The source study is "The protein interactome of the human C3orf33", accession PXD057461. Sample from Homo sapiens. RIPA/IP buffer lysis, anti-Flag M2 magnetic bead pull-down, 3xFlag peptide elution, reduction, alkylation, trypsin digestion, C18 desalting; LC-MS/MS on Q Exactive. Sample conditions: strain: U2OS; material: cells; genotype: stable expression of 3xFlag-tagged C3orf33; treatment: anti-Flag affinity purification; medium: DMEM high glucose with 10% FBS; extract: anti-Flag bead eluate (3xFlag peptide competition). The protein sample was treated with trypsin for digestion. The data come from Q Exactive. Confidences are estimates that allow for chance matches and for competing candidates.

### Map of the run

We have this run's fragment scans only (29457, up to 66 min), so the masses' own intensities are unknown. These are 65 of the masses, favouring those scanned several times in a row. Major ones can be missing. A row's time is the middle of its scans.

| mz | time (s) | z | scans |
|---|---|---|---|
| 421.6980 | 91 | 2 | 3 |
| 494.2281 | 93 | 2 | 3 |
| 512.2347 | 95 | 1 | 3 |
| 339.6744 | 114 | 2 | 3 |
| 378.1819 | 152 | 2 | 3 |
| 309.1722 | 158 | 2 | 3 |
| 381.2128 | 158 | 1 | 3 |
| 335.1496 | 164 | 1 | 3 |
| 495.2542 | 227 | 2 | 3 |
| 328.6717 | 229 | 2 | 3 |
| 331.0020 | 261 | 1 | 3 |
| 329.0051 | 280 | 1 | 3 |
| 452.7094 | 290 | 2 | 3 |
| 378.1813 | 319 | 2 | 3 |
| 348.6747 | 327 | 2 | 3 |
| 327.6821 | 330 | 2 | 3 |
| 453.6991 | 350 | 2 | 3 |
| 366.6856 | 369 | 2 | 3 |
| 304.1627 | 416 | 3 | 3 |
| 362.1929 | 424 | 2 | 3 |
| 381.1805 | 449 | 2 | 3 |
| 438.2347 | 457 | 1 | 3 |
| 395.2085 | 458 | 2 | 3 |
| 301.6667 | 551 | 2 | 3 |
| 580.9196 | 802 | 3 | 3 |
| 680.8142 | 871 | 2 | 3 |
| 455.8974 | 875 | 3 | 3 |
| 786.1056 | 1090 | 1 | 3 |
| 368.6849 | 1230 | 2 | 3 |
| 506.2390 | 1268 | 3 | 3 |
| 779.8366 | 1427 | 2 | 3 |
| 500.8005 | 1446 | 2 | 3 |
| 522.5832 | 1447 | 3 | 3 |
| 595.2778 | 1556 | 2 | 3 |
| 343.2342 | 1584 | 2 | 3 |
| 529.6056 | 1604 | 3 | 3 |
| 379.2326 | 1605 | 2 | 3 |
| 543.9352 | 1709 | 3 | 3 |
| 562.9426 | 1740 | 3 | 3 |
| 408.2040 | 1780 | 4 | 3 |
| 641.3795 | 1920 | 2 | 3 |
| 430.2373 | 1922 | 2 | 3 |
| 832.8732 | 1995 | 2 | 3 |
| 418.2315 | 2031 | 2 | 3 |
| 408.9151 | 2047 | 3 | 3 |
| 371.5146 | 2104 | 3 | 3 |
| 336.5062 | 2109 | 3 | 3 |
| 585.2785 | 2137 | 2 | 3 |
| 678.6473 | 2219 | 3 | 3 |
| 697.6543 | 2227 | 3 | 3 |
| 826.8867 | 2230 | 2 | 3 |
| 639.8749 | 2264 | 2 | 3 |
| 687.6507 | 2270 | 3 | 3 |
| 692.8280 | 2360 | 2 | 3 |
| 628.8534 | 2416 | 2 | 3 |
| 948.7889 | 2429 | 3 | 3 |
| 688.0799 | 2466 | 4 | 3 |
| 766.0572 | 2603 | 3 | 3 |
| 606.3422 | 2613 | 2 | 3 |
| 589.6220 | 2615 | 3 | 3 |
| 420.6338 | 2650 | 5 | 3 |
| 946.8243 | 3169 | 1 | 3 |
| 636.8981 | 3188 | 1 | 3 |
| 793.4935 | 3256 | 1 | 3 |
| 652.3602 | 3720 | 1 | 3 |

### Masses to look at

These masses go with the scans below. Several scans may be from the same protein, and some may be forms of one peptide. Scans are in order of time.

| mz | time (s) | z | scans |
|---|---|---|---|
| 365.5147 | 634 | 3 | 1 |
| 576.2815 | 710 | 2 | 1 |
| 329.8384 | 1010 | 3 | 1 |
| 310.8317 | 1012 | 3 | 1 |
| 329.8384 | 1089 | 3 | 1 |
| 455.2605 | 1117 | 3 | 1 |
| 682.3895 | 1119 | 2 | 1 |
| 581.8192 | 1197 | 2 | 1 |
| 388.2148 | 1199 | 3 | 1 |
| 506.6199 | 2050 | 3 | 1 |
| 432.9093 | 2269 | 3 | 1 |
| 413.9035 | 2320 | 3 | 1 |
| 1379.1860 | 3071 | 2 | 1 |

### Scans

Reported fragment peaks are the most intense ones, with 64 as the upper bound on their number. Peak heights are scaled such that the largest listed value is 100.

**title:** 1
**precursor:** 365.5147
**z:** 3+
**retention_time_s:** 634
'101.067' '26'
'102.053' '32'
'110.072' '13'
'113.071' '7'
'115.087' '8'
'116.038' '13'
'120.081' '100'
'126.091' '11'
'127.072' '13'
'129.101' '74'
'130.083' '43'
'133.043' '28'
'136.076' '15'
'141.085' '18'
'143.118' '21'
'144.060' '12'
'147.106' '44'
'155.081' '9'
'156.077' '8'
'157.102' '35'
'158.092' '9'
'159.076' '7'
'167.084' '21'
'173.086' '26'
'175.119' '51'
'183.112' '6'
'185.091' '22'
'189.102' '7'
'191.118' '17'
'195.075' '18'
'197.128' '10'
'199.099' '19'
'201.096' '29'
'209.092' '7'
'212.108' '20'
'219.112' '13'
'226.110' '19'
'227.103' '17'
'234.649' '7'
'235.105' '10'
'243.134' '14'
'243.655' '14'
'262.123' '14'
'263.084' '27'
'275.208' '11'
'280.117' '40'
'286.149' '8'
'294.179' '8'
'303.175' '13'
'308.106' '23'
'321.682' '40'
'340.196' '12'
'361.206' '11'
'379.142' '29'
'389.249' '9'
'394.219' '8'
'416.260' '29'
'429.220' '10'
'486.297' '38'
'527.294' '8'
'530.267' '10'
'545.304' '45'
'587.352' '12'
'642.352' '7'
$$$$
Peaks accounted for:
* 120.08 = immonium F
* 129.10 = y1-H2O
* 133.04 = a1
* 243.66 = y4²⁺
* 275.21 = y2
* 294.18 = y5²⁺
* 308.11 = b2
* 340.20 = PNK internal
* 379.14 = b3
* 389.25 = y3
* 394.22 = y7²⁺
* 486.30 = y4
* 587.35 = y5
Best hit: C(cam)FAETPNKK (prob. 99%)
Source protein: 116 kDa U5 small nuclear ribonucleoprotein component (EFTUD2, Q15029)

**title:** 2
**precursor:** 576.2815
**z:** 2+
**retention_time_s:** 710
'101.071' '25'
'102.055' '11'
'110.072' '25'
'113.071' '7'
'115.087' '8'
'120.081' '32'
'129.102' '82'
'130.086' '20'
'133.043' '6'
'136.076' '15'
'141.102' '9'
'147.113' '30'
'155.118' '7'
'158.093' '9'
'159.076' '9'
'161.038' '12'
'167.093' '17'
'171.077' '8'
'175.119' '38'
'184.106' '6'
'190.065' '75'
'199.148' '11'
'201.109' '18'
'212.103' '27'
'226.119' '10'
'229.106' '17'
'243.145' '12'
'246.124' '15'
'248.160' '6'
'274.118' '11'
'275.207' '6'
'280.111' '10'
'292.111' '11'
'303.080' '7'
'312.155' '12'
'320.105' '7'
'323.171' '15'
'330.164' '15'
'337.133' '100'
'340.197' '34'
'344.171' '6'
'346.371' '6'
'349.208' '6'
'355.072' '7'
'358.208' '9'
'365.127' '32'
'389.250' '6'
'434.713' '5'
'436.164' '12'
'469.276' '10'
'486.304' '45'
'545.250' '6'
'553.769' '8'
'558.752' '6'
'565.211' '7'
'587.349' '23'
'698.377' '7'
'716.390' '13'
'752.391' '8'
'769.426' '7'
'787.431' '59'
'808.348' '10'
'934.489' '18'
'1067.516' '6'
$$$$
Compared with scan 1, the neutral mass is about 57.03 Da heavier. Shared peaks include that scan's y2, y3, y4 and y5. Moved by the same mass: that scan's b2 to 365.13, b3 to 436.16.
Peaks accounted for:
* 102.06 = immonium E
* 120.08 = immonium F
* 129.10 = y1-H2O
* 130.09 = y1-NH3
* 133.04 = immonium C(cam)
* 147.11 = y1
* 184.11 = PN-CO internal
* 190.07 = a1
* 212.10 = PN internal
* 243.15 = NK internal
* 275.21 = y2
* 337.13 = a2
* 340.20 = PNK internal
* 365.13 = b2
* 389.25 = y3
* 436.16 = b3
* 469.28 = y4-NH3
* 486.30 = y4
* 565.21 = b4
* 587.35 = y5
* 698.38 = y6-H2O
* 716.39 = y6
* 787.43 = y7
* 934.49 = y8
Best hit: (cam)-C(cam)FAETPNKK (prob. 75%)
Source protein: 116 kDa U5 small nuclear ribonucleoprotein component (EFTUD2, Q15029), if the peptide is right

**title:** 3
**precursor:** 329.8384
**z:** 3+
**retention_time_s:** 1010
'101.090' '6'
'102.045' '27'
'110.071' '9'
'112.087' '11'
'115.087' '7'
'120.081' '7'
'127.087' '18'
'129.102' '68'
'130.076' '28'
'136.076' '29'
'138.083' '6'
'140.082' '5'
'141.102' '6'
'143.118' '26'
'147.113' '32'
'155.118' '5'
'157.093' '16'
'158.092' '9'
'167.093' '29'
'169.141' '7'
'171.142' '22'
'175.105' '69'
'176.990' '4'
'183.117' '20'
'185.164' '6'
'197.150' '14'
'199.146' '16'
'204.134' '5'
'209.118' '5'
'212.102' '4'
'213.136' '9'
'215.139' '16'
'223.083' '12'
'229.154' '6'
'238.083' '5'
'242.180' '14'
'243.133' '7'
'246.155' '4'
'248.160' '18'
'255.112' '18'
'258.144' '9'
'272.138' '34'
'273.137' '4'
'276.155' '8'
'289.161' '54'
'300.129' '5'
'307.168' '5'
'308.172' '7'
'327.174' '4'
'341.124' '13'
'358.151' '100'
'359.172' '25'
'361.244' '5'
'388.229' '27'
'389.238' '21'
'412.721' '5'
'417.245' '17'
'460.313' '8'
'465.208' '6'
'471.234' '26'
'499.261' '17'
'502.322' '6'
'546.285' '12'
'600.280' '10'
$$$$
Peaks accounted for:
* 110.07 = immonium H
* 112.09 = immonium R-NH3
* 136.08 = immonium Y
* 158.09 = y1-NH3
* 289.16 = y2
* 307.17 = y5-NH3²⁺
* 358.15 = b2
* 388.23 = y3
* 412.72 = y6²⁺
* 471.23 = b3
* 499.26 = y4-H2O
* 600.28 = b4
Best hit: YH(cam)IEVNR (prob. 85%)
Source protein: 116 kDa U5 small nuclear ribonucleoprotein component (EFTUD2, Q15029)

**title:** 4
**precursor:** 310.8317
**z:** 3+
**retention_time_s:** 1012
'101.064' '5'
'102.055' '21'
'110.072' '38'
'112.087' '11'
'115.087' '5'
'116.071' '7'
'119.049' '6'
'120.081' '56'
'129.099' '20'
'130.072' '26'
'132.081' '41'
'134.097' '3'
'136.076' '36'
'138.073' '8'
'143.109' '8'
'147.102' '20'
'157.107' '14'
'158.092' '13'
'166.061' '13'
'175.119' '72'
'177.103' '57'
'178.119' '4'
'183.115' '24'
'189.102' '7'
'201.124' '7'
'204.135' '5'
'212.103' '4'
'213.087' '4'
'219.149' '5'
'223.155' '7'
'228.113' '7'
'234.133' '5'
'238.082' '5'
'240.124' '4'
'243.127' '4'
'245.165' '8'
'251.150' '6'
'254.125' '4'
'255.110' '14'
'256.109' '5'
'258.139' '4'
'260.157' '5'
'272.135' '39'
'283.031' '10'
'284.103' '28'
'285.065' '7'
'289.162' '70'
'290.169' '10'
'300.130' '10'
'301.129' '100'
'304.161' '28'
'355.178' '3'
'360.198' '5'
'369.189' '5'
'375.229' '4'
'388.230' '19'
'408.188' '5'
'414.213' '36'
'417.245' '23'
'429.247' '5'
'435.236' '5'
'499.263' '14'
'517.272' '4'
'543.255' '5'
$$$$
Against scan 3, the neutral mass is about 57.02 Da lighter. The peaks in common include that scan's y2 and y3. Shifted by that mass: scan 3's b2 to 301.13, b3 to 414.21, b4 to 543.26.
Peaks accounted for:
* 102.06 = immonium E
* 110.07 = immonium H
* 112.09 = immonium R-NH3
* 136.08 = immonium Y
* 157.11 = y1-H2O
* 158.09 = y1-NH3
* 175.12 = y1
* 223.16 = HI-CO internal
* 251.15 = HI internal
* 272.14 = b4²⁺
* 289.16 = y2
* 301.13 = b2
* 388.23 = y3
* 414.21 = b3
* 499.26 = y4-H2O
* 517.27 = y4
* 543.26 = b4
Best hit: YHIEVNR (prob. 99%)
Source protein: 116 kDa U5 small nuclear ribonucleoprotein component (EFTUD2, Q15029)

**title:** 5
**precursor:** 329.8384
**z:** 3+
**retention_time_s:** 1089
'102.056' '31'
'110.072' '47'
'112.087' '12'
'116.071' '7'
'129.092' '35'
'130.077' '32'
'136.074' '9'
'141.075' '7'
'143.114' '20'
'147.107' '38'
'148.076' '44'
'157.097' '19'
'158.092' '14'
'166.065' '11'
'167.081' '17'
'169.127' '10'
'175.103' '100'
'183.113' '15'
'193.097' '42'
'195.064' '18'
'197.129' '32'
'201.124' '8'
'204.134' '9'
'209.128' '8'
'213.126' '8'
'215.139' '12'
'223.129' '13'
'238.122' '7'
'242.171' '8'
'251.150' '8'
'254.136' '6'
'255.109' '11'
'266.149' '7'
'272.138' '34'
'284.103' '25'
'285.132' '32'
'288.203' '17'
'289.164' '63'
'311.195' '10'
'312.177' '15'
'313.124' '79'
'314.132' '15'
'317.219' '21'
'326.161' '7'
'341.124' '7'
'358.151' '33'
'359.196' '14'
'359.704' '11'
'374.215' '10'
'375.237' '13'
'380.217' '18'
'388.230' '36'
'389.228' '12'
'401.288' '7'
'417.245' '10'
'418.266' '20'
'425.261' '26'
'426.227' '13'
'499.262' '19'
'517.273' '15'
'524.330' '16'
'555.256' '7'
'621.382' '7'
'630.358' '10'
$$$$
Same precursor as scan 3. A modification may sit on another residue here, which would move the fragments between the two sites. Shared peaks include that scan's b2, y2 and y3.
Peaks accounted for:
* 102.06 = immonium E
* 110.07 = immonium H
* 112.09 = immonium R-NH3
* 136.07 = immonium Y
* 158.09 = y1-NH3
* 193.10 = a1
* 272.14 = y2-NH3
* 289.16 = y2
* 358.15 = b2
* 388.23 = y3
* 499.26 = y4-H2O
* 517.27 = y4
* 630.36 = y5
Best hit: (cam)-YHIEVNR (prob. 50%); YH(cam)IEVNR (prob. 25%)
Same sequence; the site is what is uncertain.
Source protein: 116 kDa U5 small nuclear ribonucleoprotein component (EFTUD2, Q15029), if the peptide is right

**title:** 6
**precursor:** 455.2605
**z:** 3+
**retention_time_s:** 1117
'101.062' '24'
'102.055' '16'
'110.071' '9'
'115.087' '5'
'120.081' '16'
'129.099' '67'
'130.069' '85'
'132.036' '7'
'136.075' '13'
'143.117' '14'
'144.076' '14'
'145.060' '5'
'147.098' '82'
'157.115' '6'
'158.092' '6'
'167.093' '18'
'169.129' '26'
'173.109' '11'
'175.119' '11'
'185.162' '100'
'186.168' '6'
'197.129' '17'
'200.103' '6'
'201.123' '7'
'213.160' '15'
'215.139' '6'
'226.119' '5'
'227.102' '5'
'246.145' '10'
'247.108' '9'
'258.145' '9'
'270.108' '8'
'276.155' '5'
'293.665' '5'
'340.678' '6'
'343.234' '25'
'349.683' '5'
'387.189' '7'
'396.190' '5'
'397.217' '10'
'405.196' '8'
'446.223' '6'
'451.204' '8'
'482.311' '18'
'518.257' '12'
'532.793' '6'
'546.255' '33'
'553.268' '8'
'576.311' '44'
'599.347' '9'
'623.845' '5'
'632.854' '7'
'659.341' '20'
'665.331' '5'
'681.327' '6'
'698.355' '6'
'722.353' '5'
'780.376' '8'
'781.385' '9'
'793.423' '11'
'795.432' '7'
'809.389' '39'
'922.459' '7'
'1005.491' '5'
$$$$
Peaks accounted for:
* 110.07 = immonium H
* 185.16 = a2
* 213.16 = b2
* 258.15 = LSG internal
* 343.23 = y3
* 397.22 = y7²⁺
* 451.20 = H(cam)AGQ internal
* 532.79 = y10²⁺
* 576.31 = y11²⁺
* 599.35 = y6
* 623.85 = y12-H2O²⁺
* 632.85 = y12²⁺
* 793.42 = y7
Best hit: VLSGTIH(cam)AGQPVK (prob. 90%)
Source protein: 116 kDa U5 small nuclear ribonucleoprotein component (EFTUD2, Q15029)

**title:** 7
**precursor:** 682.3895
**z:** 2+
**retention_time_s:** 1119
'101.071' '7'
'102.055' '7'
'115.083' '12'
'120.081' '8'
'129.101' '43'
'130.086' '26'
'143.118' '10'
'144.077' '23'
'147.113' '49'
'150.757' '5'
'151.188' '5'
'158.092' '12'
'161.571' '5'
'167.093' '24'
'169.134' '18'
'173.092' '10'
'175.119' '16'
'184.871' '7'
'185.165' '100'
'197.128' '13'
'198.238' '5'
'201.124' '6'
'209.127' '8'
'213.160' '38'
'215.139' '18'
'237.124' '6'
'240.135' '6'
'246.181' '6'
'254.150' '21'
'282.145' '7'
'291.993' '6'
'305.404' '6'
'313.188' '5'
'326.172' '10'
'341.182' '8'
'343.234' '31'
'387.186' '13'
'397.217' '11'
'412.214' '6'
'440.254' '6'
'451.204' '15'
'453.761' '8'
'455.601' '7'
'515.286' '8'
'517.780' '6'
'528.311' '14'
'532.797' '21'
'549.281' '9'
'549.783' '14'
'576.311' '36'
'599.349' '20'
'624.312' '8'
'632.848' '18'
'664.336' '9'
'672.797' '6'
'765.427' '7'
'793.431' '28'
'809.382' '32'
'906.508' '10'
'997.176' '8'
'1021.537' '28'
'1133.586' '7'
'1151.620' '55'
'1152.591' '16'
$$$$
Same neutral mass as scan 6, in a different charge state and at about the same time. Shared peaks include scan 6's b2, y3, y6, y7, y7²⁺, y10²⁺, y11²⁺ and y12²⁺.
Peaks accounted for:
* 101.07 = immonium Q
* 129.10 = y1-H2O
* 130.09 = y1-NH3
* 147.11 = y1
* 169.13 = PV-CO internal
* 185.17 = a2
* 197.13 = PV internal
* 201.12 = LS internal
* 213.16 = b2
* 215.14 = TI internal
* 246.18 = y2
* 343.23 = y3
* 397.22 = y7²⁺
* 440.25 = b5-H2O
* 451.20 = H(cam)AGQ internal
* 453.76 = y8²⁺
* 528.31 = y5
* 532.80 = y10²⁺
* 576.31 = y11²⁺
* 599.35 = y6
* 632.85 = y12²⁺
* 765.43 = b7
* 793.43 = y7
* 906.51 = y8
* 1021.54 = b10
* 1151.62 = y11
Best hit: VLSGTIH(cam)AGQPVK (prob. 90%)
Source protein: 116 kDa U5 small nuclear ribonucleoprotein component (EFTUD2, Q15029)

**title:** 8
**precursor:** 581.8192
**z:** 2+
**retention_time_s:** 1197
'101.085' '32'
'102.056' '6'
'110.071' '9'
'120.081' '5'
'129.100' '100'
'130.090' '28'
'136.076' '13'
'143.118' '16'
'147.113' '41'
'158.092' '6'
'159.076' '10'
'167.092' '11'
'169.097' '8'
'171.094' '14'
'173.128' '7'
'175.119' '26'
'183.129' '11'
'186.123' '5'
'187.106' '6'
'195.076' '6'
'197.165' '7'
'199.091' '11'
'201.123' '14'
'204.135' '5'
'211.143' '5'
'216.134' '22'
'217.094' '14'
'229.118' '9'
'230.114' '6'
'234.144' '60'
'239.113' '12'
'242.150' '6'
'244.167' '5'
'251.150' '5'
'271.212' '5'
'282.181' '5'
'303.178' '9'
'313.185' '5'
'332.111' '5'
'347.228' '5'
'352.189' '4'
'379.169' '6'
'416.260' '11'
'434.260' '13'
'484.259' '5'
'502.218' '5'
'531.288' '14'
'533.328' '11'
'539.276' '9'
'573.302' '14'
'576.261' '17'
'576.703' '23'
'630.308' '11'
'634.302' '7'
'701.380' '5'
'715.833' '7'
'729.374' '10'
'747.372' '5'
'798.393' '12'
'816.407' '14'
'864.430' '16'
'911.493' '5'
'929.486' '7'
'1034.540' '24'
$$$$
Peaks accounted for:
* 102.06 = immonium E
* 147.11 = y1
* 169.10 = b2-NH3
* 186.12 = b2
* 216.13 = y2-H2O
* 234.14 = y2
* 271.21 = a3
* 282.18 = b3-NH3
* 332.11 = SED internal
* 347.23 = y3
* 434.26 = y4
* 533.33 = y5
* 573.30 = prec-NH3²⁺
* 630.31 = b6
* 701.38 = a7
* 729.37 = b7
* 798.39 = b8-H2O
* 816.41 = b8
* 864.43 = y8
* 929.49 = b9
* 1034.54 = y10
Best hit: KGLSEDVSISK (prob. 99%)
Source protein: 116 kDa U5 small nuclear ribonucleoprotein component (EFTUD2, Q15029)

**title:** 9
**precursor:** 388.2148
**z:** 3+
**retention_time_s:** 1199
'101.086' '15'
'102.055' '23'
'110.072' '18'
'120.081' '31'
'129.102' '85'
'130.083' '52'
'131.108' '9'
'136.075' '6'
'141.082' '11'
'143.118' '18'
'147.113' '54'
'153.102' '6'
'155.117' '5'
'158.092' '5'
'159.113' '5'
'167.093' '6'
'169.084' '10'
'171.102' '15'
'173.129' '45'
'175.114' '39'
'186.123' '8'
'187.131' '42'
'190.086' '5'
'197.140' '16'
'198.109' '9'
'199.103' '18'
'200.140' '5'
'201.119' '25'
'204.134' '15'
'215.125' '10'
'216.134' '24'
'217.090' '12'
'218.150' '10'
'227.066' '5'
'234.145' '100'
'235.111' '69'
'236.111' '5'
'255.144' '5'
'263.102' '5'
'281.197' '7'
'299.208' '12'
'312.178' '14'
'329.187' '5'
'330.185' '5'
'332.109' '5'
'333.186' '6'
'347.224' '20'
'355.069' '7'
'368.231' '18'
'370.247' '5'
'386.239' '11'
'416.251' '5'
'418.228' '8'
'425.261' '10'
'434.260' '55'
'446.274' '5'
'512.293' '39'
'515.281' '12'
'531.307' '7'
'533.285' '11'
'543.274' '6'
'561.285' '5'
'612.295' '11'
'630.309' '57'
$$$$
The same neutral mass as scan 8, at another charge and at about the same time. The peaks in common include that scan's b2, b6, y1, y2 and y4.
Peaks accounted for:
* 102.06 = immonium E
* 129.10 = y1-H2O
* 147.11 = y1
* 186.12 = b2
* 216.13 = y2-H2O
* 234.15 = y2
* 281.20 = b3-H2O
* 299.21 = b3
* 332.11 = SED internal
* 368.23 = b4-H2O
* 386.24 = b4
* 416.25 = y4-H2O
* 434.26 = y4
* 515.28 = b5
* 612.30 = b6-H2O
* 630.31 = b6
Best hit: KGLSEDVSISK (prob. 99%)
Source protein: 116 kDa U5 small nuclear ribonucleoprotein component (EFTUD2, Q15029)

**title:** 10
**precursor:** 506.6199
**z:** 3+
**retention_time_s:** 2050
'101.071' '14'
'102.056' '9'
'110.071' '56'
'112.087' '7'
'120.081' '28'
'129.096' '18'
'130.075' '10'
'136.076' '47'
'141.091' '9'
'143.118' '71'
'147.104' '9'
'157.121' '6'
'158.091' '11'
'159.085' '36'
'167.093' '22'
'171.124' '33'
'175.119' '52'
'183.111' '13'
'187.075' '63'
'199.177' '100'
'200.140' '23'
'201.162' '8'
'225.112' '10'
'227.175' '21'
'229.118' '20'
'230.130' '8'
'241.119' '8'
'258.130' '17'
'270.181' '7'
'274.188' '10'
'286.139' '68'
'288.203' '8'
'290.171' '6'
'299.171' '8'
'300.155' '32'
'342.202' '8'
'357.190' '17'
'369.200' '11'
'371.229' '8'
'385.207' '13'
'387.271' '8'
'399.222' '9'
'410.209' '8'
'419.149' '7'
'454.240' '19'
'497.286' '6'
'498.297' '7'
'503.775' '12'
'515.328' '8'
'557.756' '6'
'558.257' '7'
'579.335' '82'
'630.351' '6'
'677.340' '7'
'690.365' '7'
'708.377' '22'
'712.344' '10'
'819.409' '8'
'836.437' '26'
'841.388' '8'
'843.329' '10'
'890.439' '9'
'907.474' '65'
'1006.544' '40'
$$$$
Peaks accounted for:
* 101.07 = immonium Q
* 102.06 = immonium E
* 110.07 = immonium H
* 112.09 = immonium R-NH3
* 158.09 = y1-NH3
* 175.12 = y1
* 199.18 = a2
* 227.18 = b2
* 229.12 = LD internal
* 270.18 = AVV internal
* 286.14 = DAV internal
* 290.17 = y4²⁺
* 299.17 = VAQ internal
* 300.16 = LDA internal
* 342.20 = b3
* 369.20 = y2
* 385.21 = DAVV internal
* 399.22 = LDAV internal
* 410.21 = y6-NH3²⁺
* 454.24 = y7²⁺
* 503.78 = y8²⁺
* 579.34 = y4
* 690.37 = y5-H2O
* 708.38 = y5
* 819.41 = y6-NH3
* 836.44 = y6
* 890.44 = y7-NH3
* 907.47 = y7
* 1006.54 = y8
Best hit: ILDAVVAQEPLH(cam)R (prob. 90%)
Source protein: 116 kDa U5 small nuclear ribonucleoprotein component (EFTUD2, Q15029)

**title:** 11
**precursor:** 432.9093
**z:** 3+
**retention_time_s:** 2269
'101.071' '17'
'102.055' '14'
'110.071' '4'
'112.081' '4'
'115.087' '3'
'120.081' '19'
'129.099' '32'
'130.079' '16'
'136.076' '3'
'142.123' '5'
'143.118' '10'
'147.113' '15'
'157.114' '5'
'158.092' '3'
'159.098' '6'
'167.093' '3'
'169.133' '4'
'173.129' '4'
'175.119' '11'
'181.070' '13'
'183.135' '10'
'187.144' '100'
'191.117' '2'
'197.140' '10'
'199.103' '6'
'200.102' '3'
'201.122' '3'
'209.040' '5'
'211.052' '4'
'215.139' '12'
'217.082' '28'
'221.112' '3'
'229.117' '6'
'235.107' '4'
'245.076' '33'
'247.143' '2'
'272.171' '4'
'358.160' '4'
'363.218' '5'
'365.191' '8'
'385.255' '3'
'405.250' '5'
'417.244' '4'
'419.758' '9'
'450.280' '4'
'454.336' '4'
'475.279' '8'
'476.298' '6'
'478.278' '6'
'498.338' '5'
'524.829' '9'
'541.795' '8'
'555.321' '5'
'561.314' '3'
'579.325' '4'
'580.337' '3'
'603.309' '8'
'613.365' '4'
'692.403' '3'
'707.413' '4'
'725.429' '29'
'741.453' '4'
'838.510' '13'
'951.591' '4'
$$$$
Peaks accounted for:
* 102.06 = immonium E
* 110.07 = immonium H
* 147.11 = y1
* 187.14 = a2
* 215.14 = b2
* 358.16 = LDE internal
* 363.22 = y6²⁺
* 365.19 = GIH(cam) internal
* 419.76 = y7²⁺
* 475.28 = y8-H2O²⁺
* 478.28 = LGIH(cam) internal
* 541.80 = y9²⁺
* 555.32 = y4
* 707.41 = y6-H2O
* 725.43 = y6
* 838.51 = y7
Best hit: TLDELGIH(cam)LTK (prob. 65%)
Source protein: 116 kDa U5 small nuclear ribonucleoprotein component (EFTUD2, Q15029), if the peptide is right

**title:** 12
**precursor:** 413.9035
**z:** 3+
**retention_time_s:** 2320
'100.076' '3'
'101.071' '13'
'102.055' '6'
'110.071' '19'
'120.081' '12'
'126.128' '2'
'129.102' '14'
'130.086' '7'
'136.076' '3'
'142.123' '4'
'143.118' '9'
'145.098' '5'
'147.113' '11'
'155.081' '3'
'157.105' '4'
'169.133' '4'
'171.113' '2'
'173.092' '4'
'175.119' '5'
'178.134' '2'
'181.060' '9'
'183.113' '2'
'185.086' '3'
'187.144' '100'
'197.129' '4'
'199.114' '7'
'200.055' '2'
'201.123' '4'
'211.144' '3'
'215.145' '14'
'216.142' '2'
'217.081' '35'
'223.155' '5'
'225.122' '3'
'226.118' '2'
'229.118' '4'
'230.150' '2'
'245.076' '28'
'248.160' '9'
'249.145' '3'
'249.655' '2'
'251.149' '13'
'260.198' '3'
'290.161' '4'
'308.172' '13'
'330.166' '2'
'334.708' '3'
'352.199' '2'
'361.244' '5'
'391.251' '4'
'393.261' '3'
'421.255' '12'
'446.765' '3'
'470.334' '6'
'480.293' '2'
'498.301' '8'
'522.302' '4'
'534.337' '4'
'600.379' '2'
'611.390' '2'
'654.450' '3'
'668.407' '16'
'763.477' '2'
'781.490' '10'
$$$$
Peaks accounted for:
* 102.06 = immonium E
* 110.07 = immonium H
* 129.10 = y1-H2O
* 130.09 = y1-NH3
* 143.12 = LG-CO internal
* 147.11 = y1
* 171.11 = LG internal
* 187.14 = a2
* 197.13 = b2-H2O
* 201.12 = LD-CO internal
* 217.08 = DE-CO internal
* 223.16 = IH-CO internal
* 229.12 = LD internal
* 230.15 = y2-H2O
* 245.08 = DE internal
* 248.16 = y2
* 249.66 = y4²⁺
* 251.15 = IH internal
* 308.17 = GIH internal
* 330.17 = b3
* 334.71 = y6²⁺
* 352.20 = HLT internal
* 361.24 = y3
* 391.25 = y7²⁺
* 421.26 = LGIH internal
* 446.77 = y8-H2O²⁺
* 480.29 = y4-H2O
* 498.30 = y4
* 611.39 = y5
* 668.41 = y6
* 763.48 = y7-H2O
* 781.49 = y7
Best hit: TLDELGIHLTK (prob. 98%)
Source protein: 116 kDa U5 small nuclear ribonucleoprotein component (EFTUD2, Q15029)

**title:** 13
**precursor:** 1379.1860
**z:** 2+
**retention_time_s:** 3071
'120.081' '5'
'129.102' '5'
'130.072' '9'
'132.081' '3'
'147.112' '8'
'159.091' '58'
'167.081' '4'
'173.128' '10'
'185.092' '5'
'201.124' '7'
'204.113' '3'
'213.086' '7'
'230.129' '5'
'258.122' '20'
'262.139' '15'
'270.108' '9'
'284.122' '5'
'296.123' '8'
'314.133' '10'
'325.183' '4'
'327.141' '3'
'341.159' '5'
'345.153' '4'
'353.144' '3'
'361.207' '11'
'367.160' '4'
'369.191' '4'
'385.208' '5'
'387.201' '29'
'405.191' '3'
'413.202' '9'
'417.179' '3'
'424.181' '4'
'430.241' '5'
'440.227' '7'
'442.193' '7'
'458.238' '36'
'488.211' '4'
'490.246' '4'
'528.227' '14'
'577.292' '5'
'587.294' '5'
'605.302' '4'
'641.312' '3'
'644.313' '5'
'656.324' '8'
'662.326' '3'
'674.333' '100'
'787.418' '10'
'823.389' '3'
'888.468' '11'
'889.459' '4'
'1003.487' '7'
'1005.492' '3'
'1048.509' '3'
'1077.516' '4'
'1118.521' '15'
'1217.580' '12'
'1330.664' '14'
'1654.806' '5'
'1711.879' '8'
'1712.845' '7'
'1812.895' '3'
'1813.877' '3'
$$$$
Peaks accounted for:
* 120.08 = immonium F
* 129.10 = y1-H2O
* 147.11 = y1
* 159.09 = immonium W
* 167.08 = PS-H2O internal
* 173.13 = a2
* 185.09 = PS internal
* 201.12 = b2
* 213.09 = PD internal
* 230.13 = WA-CO internal
* 258.12 = WA internal
* 262.14 = y2
* 270.11 = GPD internal
* 284.12 = PDA internal
* 296.12 = PSE-H2O internal
* 314.13 = PSE internal
* 325.18 = PNI internal
* 361.21 = y3
* 369.19 = b3-H2O
* 387.20 = b3
* 405.19 = WAF internal
* 413.20 = PSEV internal
* 430.24 = a4
* 440.23 = b4-H2O
* 442.19 = PDATG internal
* 458.24 = b4
* 490.25 = y4
* 528.23 = PSEVD internal
* 577.29 = y5
* 587.29 = b5-H2O
* 605.30 = b5
* 644.31 = b6-H2O
* 656.32 = y6-H2O
* 662.33 = b6
* 674.33 = y6
* 787.42 = y7
* 888.47 = y8
* 1003.49 = y9
* 1048.51 = y20²⁺
* 1118.52 = y10
* 1217.58 = y11
* 1330.66 = y12
* 1711.88 = y16
* 1812.90 = y17
Best hit: SIWAFGPDATGPNILVDDTLPSEVDK (prob. 99%)
Source protein: 116 kDa U5 small nuclear ribonucleoprotein component (EFTUD2, Q15029)

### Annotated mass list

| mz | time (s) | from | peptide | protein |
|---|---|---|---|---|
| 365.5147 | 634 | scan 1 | C(cam)FAETPNKK | EFTUD2 |
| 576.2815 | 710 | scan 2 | (cam)-C(cam)FAETPNKK (uncertain) | EFTUD2, if the peptide is right |
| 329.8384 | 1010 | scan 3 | YH(cam)IEVNR | EFTUD2 |
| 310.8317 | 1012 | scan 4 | YHIEVNR | EFTUD2 |
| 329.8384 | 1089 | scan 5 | (cam)-YHIEVNR (uncertain) | EFTUD2, if the peptide is right |
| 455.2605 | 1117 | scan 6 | VLSGTIH(cam)AGQPVK | EFTUD2 |
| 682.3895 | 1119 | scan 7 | VLSGTIH(cam)AGQPVK | EFTUD2 |
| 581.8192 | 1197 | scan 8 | KGLSEDVSISK | EFTUD2 |
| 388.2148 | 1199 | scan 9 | KGLSEDVSISK | EFTUD2 |
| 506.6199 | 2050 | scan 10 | ILDAVVAQEPLH(cam)R | EFTUD2 |
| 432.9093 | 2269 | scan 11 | TLDELGIH(cam)LTK (uncertain) | EFTUD2, if the peptide is right |
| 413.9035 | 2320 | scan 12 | TLDELGIHLTK | EFTUD2 |
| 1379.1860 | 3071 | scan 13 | SIWAFGPDATGPNILVDDTLPSEVDK | EFTUD2 |

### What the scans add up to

- Scans 1, 3, 4, 6, 7, 8, 9, 10, 12 and 13: 7 peptides of 116 kDa U5 small nuclear ribonucleoprotein component (EFTUD2, Q15029). These scans cover residues 395-405, 496-508, 537-543, 674-682, 731-756, 791-803 and 941-951 of its 972 residues. Scans 2, 5 and 11 may belong here too.